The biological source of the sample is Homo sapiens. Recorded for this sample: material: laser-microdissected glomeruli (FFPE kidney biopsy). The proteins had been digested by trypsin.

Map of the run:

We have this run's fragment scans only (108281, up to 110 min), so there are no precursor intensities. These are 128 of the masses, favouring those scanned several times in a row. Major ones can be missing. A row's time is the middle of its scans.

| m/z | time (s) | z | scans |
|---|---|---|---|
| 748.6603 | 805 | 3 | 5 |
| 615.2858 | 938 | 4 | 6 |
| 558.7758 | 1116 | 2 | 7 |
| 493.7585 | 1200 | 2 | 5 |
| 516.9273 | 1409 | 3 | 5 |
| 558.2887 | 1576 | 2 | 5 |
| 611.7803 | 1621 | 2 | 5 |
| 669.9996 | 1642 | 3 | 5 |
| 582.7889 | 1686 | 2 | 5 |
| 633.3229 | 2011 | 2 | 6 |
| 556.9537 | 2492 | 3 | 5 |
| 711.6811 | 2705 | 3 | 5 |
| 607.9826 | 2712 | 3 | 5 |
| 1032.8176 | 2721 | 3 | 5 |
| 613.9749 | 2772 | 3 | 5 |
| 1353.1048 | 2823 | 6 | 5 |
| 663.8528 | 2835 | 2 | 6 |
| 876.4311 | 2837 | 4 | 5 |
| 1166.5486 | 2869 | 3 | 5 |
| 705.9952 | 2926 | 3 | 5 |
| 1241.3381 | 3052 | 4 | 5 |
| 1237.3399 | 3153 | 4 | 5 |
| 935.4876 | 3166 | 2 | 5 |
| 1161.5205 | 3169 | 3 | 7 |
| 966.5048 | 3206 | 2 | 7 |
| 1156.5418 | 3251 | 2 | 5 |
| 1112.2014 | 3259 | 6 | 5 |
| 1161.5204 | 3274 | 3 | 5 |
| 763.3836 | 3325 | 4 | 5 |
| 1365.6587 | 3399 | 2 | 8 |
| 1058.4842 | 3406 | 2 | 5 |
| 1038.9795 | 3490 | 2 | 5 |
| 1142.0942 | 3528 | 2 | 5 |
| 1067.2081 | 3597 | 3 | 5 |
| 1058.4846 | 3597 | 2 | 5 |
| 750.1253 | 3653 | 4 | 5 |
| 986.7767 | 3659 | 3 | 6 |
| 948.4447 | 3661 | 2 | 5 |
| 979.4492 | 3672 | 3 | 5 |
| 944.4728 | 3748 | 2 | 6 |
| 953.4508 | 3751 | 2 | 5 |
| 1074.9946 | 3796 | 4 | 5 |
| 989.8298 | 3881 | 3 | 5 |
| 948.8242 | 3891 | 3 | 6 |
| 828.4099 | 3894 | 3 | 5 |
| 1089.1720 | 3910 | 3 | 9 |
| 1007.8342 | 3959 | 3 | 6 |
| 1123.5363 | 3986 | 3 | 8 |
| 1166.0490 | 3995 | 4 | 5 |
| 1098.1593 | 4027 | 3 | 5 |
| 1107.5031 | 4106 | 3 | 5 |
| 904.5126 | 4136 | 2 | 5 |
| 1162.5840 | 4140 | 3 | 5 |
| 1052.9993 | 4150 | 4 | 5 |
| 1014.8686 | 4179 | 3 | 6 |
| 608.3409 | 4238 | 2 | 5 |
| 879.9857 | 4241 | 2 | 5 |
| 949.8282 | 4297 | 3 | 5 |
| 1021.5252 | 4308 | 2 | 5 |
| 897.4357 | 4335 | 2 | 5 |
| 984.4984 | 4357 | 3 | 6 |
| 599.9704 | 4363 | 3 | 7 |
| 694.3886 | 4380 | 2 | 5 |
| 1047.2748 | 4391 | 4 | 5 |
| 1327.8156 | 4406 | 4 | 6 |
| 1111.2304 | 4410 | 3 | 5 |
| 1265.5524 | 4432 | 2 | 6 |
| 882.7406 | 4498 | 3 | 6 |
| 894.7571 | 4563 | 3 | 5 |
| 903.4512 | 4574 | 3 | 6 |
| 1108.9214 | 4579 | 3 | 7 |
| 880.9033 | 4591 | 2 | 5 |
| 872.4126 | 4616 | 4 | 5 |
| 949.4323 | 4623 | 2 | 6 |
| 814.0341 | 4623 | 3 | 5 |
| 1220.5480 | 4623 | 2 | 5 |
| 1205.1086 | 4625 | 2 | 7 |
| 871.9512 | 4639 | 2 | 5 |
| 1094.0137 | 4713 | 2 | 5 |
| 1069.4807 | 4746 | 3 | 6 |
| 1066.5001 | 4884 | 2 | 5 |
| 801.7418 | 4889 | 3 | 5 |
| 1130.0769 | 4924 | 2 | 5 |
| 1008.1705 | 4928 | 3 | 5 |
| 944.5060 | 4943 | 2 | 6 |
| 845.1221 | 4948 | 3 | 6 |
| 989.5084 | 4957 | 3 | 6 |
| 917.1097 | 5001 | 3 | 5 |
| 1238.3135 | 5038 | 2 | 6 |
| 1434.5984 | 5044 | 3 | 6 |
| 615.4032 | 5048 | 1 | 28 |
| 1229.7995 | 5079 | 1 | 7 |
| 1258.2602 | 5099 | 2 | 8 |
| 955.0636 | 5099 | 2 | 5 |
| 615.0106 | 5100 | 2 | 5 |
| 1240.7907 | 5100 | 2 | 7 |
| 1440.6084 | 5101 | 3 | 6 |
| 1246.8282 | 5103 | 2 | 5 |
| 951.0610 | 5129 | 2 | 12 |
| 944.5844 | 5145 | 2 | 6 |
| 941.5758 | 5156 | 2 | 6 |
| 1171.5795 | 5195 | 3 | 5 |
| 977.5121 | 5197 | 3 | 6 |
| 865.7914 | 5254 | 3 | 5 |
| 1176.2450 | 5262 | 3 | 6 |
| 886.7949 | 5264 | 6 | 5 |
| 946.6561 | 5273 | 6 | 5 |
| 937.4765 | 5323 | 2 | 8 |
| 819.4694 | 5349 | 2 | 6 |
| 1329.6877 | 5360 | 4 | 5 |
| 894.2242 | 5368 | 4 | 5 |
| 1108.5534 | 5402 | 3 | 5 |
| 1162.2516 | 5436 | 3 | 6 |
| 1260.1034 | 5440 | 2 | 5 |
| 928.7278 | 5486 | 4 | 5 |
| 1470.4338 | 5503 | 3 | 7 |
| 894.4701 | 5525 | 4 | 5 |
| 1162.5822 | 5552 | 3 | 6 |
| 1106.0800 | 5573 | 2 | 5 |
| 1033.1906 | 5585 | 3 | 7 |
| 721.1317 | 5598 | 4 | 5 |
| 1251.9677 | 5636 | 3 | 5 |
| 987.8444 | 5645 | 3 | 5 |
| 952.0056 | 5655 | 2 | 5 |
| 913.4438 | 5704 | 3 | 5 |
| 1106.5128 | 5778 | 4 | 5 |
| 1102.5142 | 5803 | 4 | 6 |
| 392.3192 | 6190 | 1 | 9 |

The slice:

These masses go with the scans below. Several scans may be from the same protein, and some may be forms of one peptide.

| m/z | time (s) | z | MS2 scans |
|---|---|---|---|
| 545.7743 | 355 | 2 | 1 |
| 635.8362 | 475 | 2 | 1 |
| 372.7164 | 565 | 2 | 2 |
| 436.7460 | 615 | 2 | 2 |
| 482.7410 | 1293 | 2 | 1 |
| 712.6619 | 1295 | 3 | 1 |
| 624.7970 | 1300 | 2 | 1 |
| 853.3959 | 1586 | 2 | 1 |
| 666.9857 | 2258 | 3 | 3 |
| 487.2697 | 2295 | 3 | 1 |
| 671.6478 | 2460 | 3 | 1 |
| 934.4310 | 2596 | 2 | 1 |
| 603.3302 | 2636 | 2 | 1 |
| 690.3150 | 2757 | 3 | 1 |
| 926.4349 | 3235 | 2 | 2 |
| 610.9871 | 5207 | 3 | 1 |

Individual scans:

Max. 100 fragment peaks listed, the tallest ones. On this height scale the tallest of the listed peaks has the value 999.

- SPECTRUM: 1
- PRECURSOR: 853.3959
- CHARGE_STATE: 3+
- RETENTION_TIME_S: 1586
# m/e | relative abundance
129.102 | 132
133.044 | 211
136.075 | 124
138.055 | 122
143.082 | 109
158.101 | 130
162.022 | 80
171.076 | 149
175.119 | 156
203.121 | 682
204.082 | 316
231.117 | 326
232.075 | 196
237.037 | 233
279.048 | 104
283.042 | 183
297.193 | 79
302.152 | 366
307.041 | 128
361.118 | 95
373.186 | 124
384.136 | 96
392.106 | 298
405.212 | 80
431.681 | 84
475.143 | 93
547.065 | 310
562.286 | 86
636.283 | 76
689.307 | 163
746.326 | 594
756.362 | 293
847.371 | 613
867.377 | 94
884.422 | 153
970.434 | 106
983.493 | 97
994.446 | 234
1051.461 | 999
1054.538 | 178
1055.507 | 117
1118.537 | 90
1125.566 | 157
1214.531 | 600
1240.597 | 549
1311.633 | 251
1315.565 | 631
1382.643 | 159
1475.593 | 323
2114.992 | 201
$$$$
Explained peaks:
mz,ion
562.286,y5
756.362,y7 +GH
884.422,y8 +Q
983.493,y9 +V
1054.538,y10 +A
1125.566,y11 +A
1240.597,y12 +N[Deamidated]
1311.633,y13 +A
231.117,b2 +MV
302.152,b3 +A
373.186,b4 +A
129.102,y1-H2O
203.121,a2
361.118,internal C[Carbamidomethyl]EA
133.044,immonium C(cam)
Proposed peptide: MVAAATNNLC[Carbamidomethyl]EAAN[Deamidated]AAVQGHASQEK picked at isotope +1, probability 0.55 / MVAAATNN[Deamidated]LC[Carbamidomethyl]EAAN[Deamidated]AAVQGHASQEK, probability 0.15 / MVAAATN[Deamidated]NLC[Carbamidomethyl]EAAN[Deamidated]AAVQGHASQEK, probability 0.15

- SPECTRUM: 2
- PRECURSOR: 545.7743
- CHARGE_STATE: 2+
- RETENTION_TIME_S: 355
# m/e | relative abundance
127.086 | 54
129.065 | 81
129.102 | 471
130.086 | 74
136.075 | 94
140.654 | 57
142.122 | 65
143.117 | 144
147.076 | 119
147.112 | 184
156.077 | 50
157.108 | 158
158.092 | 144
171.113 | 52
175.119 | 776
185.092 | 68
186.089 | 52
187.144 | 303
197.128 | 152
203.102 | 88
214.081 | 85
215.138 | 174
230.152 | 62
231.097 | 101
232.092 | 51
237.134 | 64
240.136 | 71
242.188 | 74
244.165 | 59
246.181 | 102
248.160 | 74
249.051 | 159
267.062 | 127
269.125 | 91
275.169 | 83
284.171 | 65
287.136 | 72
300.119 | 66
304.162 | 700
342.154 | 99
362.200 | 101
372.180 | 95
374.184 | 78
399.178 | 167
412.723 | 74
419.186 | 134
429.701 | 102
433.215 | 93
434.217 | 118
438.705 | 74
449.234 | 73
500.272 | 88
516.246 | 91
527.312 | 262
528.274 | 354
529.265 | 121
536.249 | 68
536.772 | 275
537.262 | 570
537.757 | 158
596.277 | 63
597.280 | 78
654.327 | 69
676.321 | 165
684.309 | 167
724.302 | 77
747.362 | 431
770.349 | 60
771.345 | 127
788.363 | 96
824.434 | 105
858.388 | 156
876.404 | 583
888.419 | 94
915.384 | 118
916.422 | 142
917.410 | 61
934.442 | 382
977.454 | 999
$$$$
Explained peaks:
mz,ion
175.119,y1 +R
304.162,y2 +E
419.186,y3 +N[Deamidated]
676.321,y5 +EK
747.362,y6 +A
374.184,y6++
876.404,y7 +E
438.705,y7++
977.454,y8 +T
215.138,b2 +IT
916.422,b8
157.108,y1-H2O
158.092,y1-NH3
287.136,y2-NH3
529.265,y4-H2O
858.388,y7-H2O
429.701,y7-H2O++
197.128,b2-H2O
770.349,b7-NH3
187.144,a2
536.772,p-H2O++
537.262,p-NH3++
203.102,internal TE-CO
231.097,internal TE
Proposed peptide: ITEAEKN[Deamidated]ER, probability 0.99

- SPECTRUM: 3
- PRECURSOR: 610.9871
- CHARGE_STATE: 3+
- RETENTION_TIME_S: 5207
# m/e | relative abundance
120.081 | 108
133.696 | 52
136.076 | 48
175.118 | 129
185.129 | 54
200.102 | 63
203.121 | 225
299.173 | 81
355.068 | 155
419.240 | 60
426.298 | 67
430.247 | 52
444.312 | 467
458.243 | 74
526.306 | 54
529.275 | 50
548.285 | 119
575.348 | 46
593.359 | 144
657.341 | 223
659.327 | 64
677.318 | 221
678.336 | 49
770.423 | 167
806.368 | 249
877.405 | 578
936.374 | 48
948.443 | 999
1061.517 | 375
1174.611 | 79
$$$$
Explained peaks:
mz,ion
175.118,y1 +R
419.240,y3 +ML
548.285,y4 +E
677.318,y5 +E
806.368,y6 +Q[Deamidated]
877.405,y7 +A
948.443,y8 +A
1061.517,y9 +I
1174.611,y10 +I
458.243,b5
529.275,b6 +A
657.341,b7 +Q
770.423,b8 +I
659.327,y5-H2O
203.121,a2
430.247,a5
185.129,internal IA
200.102,internal AQ
299.173,internal GGIA
Proposed peptide: MVGGIAQIIAAQ[Deamidated]EEMLR, probability 0.99

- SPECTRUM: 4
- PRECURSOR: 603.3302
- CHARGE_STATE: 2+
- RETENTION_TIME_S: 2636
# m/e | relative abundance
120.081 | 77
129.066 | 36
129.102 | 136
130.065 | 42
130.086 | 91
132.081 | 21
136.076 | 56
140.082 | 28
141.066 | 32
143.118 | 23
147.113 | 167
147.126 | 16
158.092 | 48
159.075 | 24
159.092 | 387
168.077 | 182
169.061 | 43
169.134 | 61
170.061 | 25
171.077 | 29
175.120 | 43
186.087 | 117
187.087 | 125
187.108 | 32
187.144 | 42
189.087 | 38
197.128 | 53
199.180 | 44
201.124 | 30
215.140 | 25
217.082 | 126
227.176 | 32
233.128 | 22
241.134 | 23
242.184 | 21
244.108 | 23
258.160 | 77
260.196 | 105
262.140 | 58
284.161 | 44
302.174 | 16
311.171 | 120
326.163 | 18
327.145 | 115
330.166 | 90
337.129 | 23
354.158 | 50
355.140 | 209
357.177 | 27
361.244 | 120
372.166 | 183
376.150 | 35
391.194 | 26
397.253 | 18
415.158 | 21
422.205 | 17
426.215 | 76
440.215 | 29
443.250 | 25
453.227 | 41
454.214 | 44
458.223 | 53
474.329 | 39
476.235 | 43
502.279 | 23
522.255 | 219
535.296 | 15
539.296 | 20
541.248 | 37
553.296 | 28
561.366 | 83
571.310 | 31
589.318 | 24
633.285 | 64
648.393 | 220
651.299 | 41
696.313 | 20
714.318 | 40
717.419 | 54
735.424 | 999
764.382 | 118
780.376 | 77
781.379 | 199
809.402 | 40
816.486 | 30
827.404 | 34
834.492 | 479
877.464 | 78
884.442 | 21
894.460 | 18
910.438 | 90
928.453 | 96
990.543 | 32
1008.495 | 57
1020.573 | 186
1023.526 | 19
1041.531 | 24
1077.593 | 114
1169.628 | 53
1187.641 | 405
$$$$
Explained peaks:
mz,ion
147.113,y1 +K
260.196,y2 +L
361.244,y3 +T
474.329,y4 +L
561.366,y5 +S
648.393,y6 +S
735.424,y7 +S
834.492,y8 +V
1020.573,y9 +W
1077.593,y10 +G
539.296,y10++
186.087,b2 +QG
372.166,b3 +W
129.102,y1-H2O
130.086,y1-NH3
242.184,y2-H2O
717.419,y7-H2O
816.486,y8-H2O
502.279,y9-NH3++
168.077,b2-H2O
169.061,b2-NH3
354.158,b3-H2O
355.140,b3-NH3
453.227,b4-H2O
714.318,b7-H2O
827.404,b8-H2O
928.453,b9-H2O
1041.531,b10-H2O
158.092,a2
187.108,internal VS
187.144,internal LT-CO
197.128,internal LT-H2O
201.124,internal SL
215.140,internal LT
244.108,internal GW
159.092,immonium W
Proposed peptide: QGWVSSSLTLK, probability 0.99

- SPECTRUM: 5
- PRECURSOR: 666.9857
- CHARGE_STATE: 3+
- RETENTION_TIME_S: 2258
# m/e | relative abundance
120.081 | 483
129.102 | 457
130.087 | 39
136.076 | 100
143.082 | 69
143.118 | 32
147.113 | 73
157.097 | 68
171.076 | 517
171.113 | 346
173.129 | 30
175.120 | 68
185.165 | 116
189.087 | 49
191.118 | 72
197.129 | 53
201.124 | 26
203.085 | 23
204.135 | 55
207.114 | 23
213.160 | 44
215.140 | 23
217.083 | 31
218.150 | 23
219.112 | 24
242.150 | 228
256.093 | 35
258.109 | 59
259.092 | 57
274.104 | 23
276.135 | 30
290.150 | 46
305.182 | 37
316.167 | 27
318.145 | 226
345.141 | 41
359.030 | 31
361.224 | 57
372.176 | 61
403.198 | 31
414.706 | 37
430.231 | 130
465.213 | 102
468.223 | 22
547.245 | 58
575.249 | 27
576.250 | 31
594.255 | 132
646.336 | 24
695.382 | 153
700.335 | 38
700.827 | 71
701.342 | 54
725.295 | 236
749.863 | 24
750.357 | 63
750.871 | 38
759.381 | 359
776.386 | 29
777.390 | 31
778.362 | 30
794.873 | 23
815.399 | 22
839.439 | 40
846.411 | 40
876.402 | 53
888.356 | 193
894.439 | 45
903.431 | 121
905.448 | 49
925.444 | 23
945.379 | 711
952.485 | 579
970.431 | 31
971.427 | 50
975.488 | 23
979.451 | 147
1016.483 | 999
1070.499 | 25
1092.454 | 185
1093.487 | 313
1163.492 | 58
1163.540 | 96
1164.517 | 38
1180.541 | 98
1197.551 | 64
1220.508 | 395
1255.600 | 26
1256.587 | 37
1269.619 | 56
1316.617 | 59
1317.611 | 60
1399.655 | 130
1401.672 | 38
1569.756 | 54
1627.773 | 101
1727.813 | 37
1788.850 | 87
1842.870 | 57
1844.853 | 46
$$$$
Explained peaks:
mz,ion
147.113,y1 +K
204.135,y2 +G
430.231,y4 +PE
979.451,y8
1255.600,y10 +YI
1399.655,y12 +GS
700.335,y12++
749.863,y13++ +V
1569.756,y14 +A
1727.813,y16 +TG
1842.870,y17 +N[Deamidated]
157.097,b2 +GV
130.087,y1-NH3
129.102,a2
136.076,immonium Y
Proposed peptide: GVN[Deamidated]TGAVGSYIYDRDPEGK, probability 0.30

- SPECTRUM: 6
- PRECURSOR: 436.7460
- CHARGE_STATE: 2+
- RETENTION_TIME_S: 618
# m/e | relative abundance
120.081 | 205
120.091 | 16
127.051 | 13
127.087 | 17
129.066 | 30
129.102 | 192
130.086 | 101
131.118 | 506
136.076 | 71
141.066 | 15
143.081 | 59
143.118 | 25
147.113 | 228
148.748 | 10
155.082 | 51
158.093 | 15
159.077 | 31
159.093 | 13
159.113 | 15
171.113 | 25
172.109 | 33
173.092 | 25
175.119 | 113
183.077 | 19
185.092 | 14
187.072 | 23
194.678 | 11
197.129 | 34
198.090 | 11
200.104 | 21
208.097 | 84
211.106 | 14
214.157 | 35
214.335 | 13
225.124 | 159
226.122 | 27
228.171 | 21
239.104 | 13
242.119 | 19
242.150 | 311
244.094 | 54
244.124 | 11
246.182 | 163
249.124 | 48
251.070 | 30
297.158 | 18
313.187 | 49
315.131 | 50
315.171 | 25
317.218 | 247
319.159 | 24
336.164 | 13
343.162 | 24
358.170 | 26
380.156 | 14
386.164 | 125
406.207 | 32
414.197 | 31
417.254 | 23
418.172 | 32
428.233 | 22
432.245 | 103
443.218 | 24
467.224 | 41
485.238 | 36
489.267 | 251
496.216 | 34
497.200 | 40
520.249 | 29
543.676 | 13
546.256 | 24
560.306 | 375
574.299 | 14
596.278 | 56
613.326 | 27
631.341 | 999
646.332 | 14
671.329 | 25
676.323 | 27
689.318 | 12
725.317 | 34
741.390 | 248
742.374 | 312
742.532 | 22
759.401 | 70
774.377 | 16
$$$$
Explained peaks:
mz,ion
147.113,y1 +K
246.182,y2 +V
317.218,y3 +A
432.245,y4 +N[Deamidated]
489.267,y5 +G
560.306,y6 +A
631.341,y7 +A
759.401,y8 +Q
242.150,b2 +LQ
313.187,b3 +A
129.102,y1-H2O
130.086,y1-NH3
228.171,y2-H2O
742.374,y8-NH3
225.124,b2-NH3
214.157,a2
428.233,p-NH3++
129.066,internal AG
143.081,internal AA
143.118,internal AV-CO
159.077,internal N[Deamidated]A-CO
171.113,internal AV
172.109,internal QA-CO
187.072,internal N[Deamidated]A
200.104,internal QA
244.094,internal AGN[Deamidated]
315.131,internal AAGN[Deamidated]
343.162,internal GN[Deamidated]AV
Proposed peptide: LQAAGN[Deamidated]AVK, probability 0.99

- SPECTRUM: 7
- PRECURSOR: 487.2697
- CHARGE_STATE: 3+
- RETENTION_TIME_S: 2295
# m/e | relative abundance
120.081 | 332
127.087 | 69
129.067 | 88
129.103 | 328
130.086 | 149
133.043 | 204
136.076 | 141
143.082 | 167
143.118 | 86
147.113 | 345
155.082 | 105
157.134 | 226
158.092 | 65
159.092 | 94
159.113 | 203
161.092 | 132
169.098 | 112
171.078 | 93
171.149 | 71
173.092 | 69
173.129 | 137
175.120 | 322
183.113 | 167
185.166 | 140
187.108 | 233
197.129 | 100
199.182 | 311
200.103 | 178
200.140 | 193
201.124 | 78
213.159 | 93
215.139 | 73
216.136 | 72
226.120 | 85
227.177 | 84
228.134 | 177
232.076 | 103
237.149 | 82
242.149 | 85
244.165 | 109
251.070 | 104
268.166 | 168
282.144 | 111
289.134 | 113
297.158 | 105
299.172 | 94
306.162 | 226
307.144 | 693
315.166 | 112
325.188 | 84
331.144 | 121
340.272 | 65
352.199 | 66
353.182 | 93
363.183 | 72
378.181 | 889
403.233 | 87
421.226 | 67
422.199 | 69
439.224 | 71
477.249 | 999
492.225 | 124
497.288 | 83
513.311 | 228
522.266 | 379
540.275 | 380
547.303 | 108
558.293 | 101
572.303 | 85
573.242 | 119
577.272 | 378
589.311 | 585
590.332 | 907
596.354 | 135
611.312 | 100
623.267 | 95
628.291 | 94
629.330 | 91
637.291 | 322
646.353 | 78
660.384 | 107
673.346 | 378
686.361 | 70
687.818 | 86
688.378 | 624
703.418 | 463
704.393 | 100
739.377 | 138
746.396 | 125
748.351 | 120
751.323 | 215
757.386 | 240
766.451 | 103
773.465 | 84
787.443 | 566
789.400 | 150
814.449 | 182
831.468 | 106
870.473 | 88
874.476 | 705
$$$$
Explained peaks:
mz,ion
147.113,y1 +K
307.144,y2 +C[Carbamidomethyl]
378.181,y3 +A
477.249,y4 +V
590.332,y5 +L
703.418,y6 +L
831.468,y7 +Q
228.134,b2 +QV
299.172,b3 +A
558.293,b6 +AST
629.330,b7 +A
757.386,b8 +Q
870.473,b9 +L
129.103,y1-H2O
130.086,y1-NH3
289.134,y2-H2O
814.449,y7-NH3
282.144,b3-NH3
352.199,b4-H2O
353.182,b4-NH3
439.224,b5-H2O
540.275,b6-H2O
611.312,b7-H2O
739.377,b8-H2O
200.140,a2
242.149,internal VAA
331.144,internal VAC[Carbamidomethyl]
133.043,immonium C(cam)
Proposed peptide: QVAASTAQLLVAC[Carbamidomethyl]K, probability 0.99

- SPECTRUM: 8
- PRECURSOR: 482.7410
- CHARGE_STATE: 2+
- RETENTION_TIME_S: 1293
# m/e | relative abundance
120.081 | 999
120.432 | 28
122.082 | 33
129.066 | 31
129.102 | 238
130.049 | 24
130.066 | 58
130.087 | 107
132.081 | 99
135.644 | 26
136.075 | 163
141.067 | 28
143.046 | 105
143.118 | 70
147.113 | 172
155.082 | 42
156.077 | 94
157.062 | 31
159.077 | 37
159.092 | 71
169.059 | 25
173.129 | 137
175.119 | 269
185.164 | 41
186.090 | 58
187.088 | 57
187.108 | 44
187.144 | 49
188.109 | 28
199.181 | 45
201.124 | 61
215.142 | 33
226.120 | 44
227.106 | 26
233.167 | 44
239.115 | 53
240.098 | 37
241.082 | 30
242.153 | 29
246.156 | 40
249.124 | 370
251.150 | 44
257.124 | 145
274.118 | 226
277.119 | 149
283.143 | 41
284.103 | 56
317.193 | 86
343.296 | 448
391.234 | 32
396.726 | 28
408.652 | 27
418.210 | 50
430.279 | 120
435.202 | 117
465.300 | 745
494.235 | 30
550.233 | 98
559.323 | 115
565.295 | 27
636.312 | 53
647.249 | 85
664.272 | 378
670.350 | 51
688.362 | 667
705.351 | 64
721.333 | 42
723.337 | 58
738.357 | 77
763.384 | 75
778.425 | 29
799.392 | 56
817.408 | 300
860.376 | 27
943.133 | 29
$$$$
Explained peaks:
mz,ion
175.119,y1 +R
246.156,y2 +A
317.193,y3 +A
430.279,y4 +L
559.323,y5 +E
688.362,y6 +E
817.408,y7 +E
277.119,b2 +FE
670.350,y6-H2O
799.392,y7-H2O
249.124,a2
120.081,immonium F
Proposed peptide: FEEELAAR, probability 0.99

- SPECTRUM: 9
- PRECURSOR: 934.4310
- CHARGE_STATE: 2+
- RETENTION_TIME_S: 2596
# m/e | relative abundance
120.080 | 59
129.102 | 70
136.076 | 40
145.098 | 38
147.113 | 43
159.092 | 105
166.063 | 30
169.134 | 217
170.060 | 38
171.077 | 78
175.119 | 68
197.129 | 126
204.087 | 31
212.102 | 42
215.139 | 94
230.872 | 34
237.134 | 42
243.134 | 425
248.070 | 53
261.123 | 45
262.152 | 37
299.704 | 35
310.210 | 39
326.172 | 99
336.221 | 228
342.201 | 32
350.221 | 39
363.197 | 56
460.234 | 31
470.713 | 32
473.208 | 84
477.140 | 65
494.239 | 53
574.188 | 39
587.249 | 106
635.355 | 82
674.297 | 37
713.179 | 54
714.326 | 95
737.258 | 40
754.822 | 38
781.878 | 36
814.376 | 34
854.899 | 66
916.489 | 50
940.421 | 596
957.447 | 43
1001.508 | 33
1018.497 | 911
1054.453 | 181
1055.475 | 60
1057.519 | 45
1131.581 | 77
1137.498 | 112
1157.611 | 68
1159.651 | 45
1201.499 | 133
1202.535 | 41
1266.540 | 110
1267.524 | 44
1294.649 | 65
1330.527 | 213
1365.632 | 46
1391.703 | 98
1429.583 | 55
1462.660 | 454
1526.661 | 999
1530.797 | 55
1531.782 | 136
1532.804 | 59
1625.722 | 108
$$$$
Explained peaks:
mz,ion
175.119,y1 +R
262.152,y2 +S
363.197,y3 +T
494.239,y4 +M
714.326,y6 +GY
940.421,y8 +PE
470.713,y8++
1054.453,y9 +N
1201.499,y10 +M[Oxidation]
1330.527,y11 +E
1429.583,y12 +V
1526.661,y13 +P
1625.722,y14 +V
243.134,b2 +LE
342.201,b3 +V
1266.540,y11-CH4SO
1462.660,y13-CH4SO
754.822,y13-H2O++
1137.498,b10-NH3
215.139,a2
169.134,internal VP-CO
197.129,internal VP
212.102,internal NP
326.172,internal EVP
473.208,internal PVEM[Oxidation]
587.249,internal PVEM[Oxidation]N
136.076,immonium Y
Proposed peptide: LEVPVEM[Oxidation]NPEGYMTSR, probability 0.99

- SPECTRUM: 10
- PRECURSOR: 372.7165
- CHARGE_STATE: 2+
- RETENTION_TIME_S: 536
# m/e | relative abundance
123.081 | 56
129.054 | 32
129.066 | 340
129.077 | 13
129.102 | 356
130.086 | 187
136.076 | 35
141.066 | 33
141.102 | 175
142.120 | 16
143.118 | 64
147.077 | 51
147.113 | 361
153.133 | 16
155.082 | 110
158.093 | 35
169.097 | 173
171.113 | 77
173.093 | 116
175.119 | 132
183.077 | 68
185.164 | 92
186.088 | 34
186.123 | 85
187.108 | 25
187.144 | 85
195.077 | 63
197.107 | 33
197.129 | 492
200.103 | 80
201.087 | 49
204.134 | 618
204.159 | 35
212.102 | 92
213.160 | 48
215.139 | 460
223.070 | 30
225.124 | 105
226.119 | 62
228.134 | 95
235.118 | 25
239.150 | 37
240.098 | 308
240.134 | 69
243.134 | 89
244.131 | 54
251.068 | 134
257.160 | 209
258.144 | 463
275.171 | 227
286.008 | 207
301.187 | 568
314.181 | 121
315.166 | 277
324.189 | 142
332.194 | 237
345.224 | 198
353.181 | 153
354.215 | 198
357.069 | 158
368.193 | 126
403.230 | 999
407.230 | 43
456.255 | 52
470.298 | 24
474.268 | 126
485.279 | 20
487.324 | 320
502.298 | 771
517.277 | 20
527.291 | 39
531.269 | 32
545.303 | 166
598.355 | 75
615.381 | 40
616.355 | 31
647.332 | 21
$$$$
Explained peaks:
mz,ion
147.113,y1 +K
204.134,y2 +G
332.194,y3 +Q
403.230,y4 +A
502.298,y5 +V
615.381,y6 +L
243.134,b2 +EL
129.102,y1-H2O
130.086,y1-NH3
186.123,y2-H2O
187.108,y2-NH3
314.181,y3-H2O
315.166,y3-NH3
598.355,y6-NH3
225.124,b2-H2O
324.189,b3-H2O
215.139,a2
Proposed peptide: ELVAQGK, probability 0.98

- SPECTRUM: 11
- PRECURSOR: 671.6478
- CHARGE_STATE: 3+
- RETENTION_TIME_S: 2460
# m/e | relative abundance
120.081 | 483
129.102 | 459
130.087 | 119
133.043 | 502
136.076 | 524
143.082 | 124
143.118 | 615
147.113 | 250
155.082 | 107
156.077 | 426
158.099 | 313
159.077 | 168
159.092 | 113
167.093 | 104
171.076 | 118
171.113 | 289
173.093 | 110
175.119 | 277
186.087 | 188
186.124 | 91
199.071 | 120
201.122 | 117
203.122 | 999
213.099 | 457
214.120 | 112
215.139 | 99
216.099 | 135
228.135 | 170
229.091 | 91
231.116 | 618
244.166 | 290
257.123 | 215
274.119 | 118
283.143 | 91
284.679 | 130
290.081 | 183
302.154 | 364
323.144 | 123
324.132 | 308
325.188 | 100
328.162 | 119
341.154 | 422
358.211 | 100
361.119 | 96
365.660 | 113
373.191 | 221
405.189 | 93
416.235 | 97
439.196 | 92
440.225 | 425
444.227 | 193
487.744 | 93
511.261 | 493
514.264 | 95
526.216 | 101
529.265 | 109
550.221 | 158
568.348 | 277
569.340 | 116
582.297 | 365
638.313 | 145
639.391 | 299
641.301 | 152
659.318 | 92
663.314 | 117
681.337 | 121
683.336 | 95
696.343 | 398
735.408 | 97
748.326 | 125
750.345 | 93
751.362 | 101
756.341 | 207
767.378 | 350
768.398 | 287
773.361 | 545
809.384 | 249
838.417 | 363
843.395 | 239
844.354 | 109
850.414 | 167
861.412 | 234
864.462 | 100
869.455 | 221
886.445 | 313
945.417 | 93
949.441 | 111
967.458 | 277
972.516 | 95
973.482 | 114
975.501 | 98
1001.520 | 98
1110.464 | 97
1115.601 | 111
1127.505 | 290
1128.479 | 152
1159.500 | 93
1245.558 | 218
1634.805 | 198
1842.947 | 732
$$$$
Explained peaks:
mz,ion
156.077,y1 +H
213.099,y2 +G
341.154,y3 +Q
440.225,y4 +V
511.261,y5 +A
582.297,y6 +A
696.343,y7 +N
767.378,y8 +A
838.417,y9 +A
967.458,y10 +E
231.116,b2 +MV
302.154,b3 +A
373.191,b4 +A
444.227,b5 +A
659.318,b7 +TN
773.361,b8 +N
886.445,b9 +L
323.144,y3-H2O
324.132,y3-NH3
283.143,y6-NH3++
949.441,y10-H2O
1110.464,y11-NH3
641.301,b7-H2O
756.341,b8-NH3
203.122,a2
416.235,a5
214.120,internal AAA
257.123,internal AAN
328.162,internal AANA
361.119,internal C[Carbamidomethyl]EA
133.043,immonium C(cam)
Proposed peptide: MVAAATNNLC[Carbamidomethyl]EAANAAVQGH, probability 0.99

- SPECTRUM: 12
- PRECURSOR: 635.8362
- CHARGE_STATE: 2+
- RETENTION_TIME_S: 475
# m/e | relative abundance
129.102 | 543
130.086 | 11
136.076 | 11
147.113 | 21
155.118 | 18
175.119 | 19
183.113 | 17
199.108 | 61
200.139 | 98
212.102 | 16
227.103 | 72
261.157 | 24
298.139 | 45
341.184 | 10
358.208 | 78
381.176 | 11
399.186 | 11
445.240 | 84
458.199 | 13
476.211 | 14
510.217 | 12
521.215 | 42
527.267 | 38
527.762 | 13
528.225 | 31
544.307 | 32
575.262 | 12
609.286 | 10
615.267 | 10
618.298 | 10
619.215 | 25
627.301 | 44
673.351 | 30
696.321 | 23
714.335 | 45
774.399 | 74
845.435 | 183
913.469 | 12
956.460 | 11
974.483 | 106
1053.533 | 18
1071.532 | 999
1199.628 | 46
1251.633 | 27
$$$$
Explained peaks:
mz,ion
147.113,y1 +K
261.157,y2 +N
358.208,y3 +P
445.240,y4 +S
544.307,y5 +V
673.351,y6 +E
774.399,y7 +T
845.435,y8 +A
974.483,y9 +E
1071.532,y10 +P
1199.628,y11 +K
200.139,b2 +AK
913.469,b9
129.102,y1-H2O
130.086,y1-NH3
341.184,y3-NH3
956.460,y9-H2O
527.267,y10-H2O++
527.762,y10-NH3++
183.113,b2-NH3
199.108,internal PE-CO
212.102,internal PN
227.103,internal PE
298.139,internal PEA
399.186,internal PEAT
627.301,internal PEATEV
Proposed peptide: AKPEATEVSPNK, probability 0.99

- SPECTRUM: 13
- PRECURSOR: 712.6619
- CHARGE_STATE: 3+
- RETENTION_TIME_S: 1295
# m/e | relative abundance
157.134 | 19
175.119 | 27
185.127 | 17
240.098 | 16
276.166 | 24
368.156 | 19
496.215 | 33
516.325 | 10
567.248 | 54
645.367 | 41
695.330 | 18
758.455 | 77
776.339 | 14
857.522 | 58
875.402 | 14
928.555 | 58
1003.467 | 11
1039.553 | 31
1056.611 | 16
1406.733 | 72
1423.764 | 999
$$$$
Explained peaks:
mz,ion
175.119,y1 +R
276.166,y2 +T
776.339,y6
875.402,y7 +V
1003.467,y8 +Q
695.330,y12++
185.127,b2 +LA
157.134,a2
Proposed peptide: LASAEM[Oxidation]QGSELQVTM[Oxidation]HDTR, probability 0.90

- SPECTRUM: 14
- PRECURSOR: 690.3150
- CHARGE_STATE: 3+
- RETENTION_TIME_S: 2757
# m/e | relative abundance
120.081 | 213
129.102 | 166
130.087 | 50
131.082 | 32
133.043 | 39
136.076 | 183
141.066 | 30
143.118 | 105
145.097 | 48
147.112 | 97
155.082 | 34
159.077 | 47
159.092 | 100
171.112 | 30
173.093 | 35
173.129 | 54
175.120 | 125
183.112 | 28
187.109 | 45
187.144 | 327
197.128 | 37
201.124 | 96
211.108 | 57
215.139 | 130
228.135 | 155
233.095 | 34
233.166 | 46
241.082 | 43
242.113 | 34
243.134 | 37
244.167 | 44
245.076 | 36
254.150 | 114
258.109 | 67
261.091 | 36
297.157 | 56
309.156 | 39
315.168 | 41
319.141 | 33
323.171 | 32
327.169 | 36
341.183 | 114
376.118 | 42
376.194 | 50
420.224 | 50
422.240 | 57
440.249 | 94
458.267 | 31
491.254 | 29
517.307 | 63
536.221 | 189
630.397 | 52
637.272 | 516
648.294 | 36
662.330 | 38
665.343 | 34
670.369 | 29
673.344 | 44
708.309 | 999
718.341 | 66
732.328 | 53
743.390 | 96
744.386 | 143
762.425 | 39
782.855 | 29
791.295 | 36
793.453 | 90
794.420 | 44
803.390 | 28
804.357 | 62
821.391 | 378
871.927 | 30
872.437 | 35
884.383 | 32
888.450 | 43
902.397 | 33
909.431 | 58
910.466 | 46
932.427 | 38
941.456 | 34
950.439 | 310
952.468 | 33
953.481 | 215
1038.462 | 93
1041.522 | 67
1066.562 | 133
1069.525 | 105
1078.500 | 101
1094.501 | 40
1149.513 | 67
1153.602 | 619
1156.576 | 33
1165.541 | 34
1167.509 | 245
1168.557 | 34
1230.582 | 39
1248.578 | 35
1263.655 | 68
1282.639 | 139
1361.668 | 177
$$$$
Explained peaks:
mz,ion
175.120,y1 +R
376.194,y3 +NS
536.221,y4 +C[Carbamidomethyl]
637.272,y5 +T
319.141,y5++
708.309,y6 +A
821.391,y7 +I
950.439,y8 +E
1078.500,y9 +Q
1149.513,y10 +A
159.077,b2 +GT
458.267,b5 +LSV
718.341,b7 +ME
803.390,y7-H2O
804.357,y7-NH3
932.427,y8-H2O
141.066,b2-H2O
254.150,b3-H2O
341.183,b4-H2O
440.249,b5-H2O
902.397,b9-H2O
131.082,a2
244.167,a3
376.118,internal MED
133.043,immonium C(cam)
Proposed peptide: GTLSVMEDSAQEIATC[Carbamidomethyl]NSR, probability 0.99

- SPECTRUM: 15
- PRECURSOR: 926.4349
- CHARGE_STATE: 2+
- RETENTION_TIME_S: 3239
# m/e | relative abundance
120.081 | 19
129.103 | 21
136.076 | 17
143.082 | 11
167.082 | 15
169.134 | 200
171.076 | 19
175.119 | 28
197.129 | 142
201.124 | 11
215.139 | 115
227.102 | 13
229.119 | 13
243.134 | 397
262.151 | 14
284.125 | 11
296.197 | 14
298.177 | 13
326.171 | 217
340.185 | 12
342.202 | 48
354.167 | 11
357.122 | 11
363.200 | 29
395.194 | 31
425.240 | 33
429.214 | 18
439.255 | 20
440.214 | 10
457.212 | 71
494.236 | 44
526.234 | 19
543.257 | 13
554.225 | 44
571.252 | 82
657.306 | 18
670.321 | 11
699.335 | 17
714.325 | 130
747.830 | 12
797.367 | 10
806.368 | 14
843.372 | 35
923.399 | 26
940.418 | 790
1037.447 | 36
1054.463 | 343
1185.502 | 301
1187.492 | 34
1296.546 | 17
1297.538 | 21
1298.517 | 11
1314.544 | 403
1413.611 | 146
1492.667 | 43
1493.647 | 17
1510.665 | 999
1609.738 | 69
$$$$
Against scan 9, this peptide measures about 15.99 Da lighter. The peaks in common include that scan's b3, y1, y2, y3, y4, y6, y8 and y9. Shifted by that mass: scan 9's y10 to 1185.502, y11 to 1314.544, y12 to 1413.611, y13 to 1510.665, y14 to 1609.738.
Explained peaks:
mz,ion
175.119,y1 +R
262.151,y2 +S
363.200,y3 +T
494.236,y4 +M
657.306,y5 +Y
714.325,y6 +G
843.372,y7 +E
940.418,y8 +P
1054.463,y9 +N
1185.502,y10 +M
1314.544,y11 +E
1413.611,y12 +V
1510.665,y13 +P
1609.738,y14 +V
243.134,b2 +LE
342.202,b3 +V
439.255,b4 +P
923.399,y8-NH3
1492.667,y13-H2O
1493.647,y13-NH3
215.139,a2
169.134,internal VP-CO
197.129,internal VP
201.124,internal EV-CO
227.102,internal PE
229.119,internal EV
284.125,internal PEG
296.197,internal VPV
326.171,internal EVP
425.240,internal EVPV
457.212,internal PVEM
571.252,internal PVEMN
136.076,immonium Y
Proposed peptide: LEVPVEMNPEGYMTSR, probability 0.99

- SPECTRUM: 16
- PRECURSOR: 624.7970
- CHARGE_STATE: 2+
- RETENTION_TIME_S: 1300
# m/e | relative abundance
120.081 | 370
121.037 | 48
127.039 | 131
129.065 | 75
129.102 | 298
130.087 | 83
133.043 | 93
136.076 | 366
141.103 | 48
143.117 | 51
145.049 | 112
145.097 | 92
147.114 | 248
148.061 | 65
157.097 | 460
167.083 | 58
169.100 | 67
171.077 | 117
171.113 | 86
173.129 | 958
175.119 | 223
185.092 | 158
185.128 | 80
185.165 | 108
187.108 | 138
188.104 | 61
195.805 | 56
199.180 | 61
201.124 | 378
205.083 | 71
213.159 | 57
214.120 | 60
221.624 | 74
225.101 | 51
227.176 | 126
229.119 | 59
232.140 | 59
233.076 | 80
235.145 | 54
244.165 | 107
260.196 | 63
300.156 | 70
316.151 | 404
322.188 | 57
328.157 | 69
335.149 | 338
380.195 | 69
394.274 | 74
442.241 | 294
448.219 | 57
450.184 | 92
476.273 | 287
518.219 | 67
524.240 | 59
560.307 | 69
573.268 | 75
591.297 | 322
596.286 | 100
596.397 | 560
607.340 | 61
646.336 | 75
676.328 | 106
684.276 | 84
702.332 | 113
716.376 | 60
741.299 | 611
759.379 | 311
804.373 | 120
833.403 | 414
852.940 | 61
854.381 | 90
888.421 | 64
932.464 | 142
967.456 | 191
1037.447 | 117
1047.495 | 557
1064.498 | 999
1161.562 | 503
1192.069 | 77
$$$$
Explained peaks:
mz,ion
175.119,y1 +R
232.140,y2 +G
448.219,y4 +SQ[Deamidated]
676.328,y6 +LD
804.373,y7 +Q
967.456,y8 +Y
1064.498,y9 +P
1161.562,y10 +P
185.092,b2 +SP
573.268,b5 +PYQ
888.421,b8 +LDS
1047.495,y9-NH3
524.240,y9-NH3++
167.083,b2-H2O
157.097,a2
316.151,internal LDS
136.076,immonium Y
Proposed peptide: SPPYQLDSQ[Deamidated]GR, probability 0.95

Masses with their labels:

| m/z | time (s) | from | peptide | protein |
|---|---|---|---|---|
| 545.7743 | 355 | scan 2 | ITEAEKN[Deamidated]ER | EZR |
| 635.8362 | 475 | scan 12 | AKPEATEVSPNK | BCAM |
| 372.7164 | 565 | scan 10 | ELVAQGK | TLN1 (or a close relative) |
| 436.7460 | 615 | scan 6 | LQAAGN[Deamidated]AVK | TLN1 (or a close relative) |
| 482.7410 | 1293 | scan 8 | FEEELAAR | NUCB1 |
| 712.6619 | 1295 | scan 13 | LASAEM[Oxidation]QGSELQVTM[Oxidation]HDTR | BCAM |
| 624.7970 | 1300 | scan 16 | SPPYQLDSQ[Deamidated]GR | BCAM |
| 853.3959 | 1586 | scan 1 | MVAAATNNLC[Carbamidomethyl]EAAN[Deamidated]AAVQGHASQEK picked at isotope +1 (modification uncertain) | TLN1 |
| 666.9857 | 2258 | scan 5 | GVN[Deamidated]TGAVGSYIYDRDPEGK (only a guess) | CRIP2, if the peptide is right |
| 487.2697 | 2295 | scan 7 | QVAASTAQLLVAC[Carbamidomethyl]K | TLN1 (or a close relative) |
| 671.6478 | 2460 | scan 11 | MVAAATNNLC[Carbamidomethyl]EAANAAVQGH | TLN1 |
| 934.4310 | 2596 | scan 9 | LEVPVEM[Oxidation]NPEGYMTSR | BCAM |
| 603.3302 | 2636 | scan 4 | QGWVSSSLTLK | BCAM |
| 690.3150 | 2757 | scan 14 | GTLSVMEDSAQEIATC[Carbamidomethyl]NSR | BCAM |
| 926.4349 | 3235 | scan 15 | LEVPVEMNPEGYMTSR | BCAM |
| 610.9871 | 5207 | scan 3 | MVGGIAQIIAAQ[Deamidated]EEMLR | TLN1 |

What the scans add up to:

- Scans 1, 3, 6, 7, 10 and 11: 6 peptides of Talin-1 (TLN1, Q9Y490). These scans cover residues 2369-2375, 2399-2423, 2430-2443, 2456-2464 and 2494-2510 of its 2541 residues. 3 of the peptides could also come from a close relative.
- Scans 4, 9, 12, 13, 14, 15 and 16: 6 peptides of Basal cell adhesion molecule (BCAM, P50895). These scans cover residues 78-96, 99-109, 145-175, 192-207 and 500-510 of its 628 residues.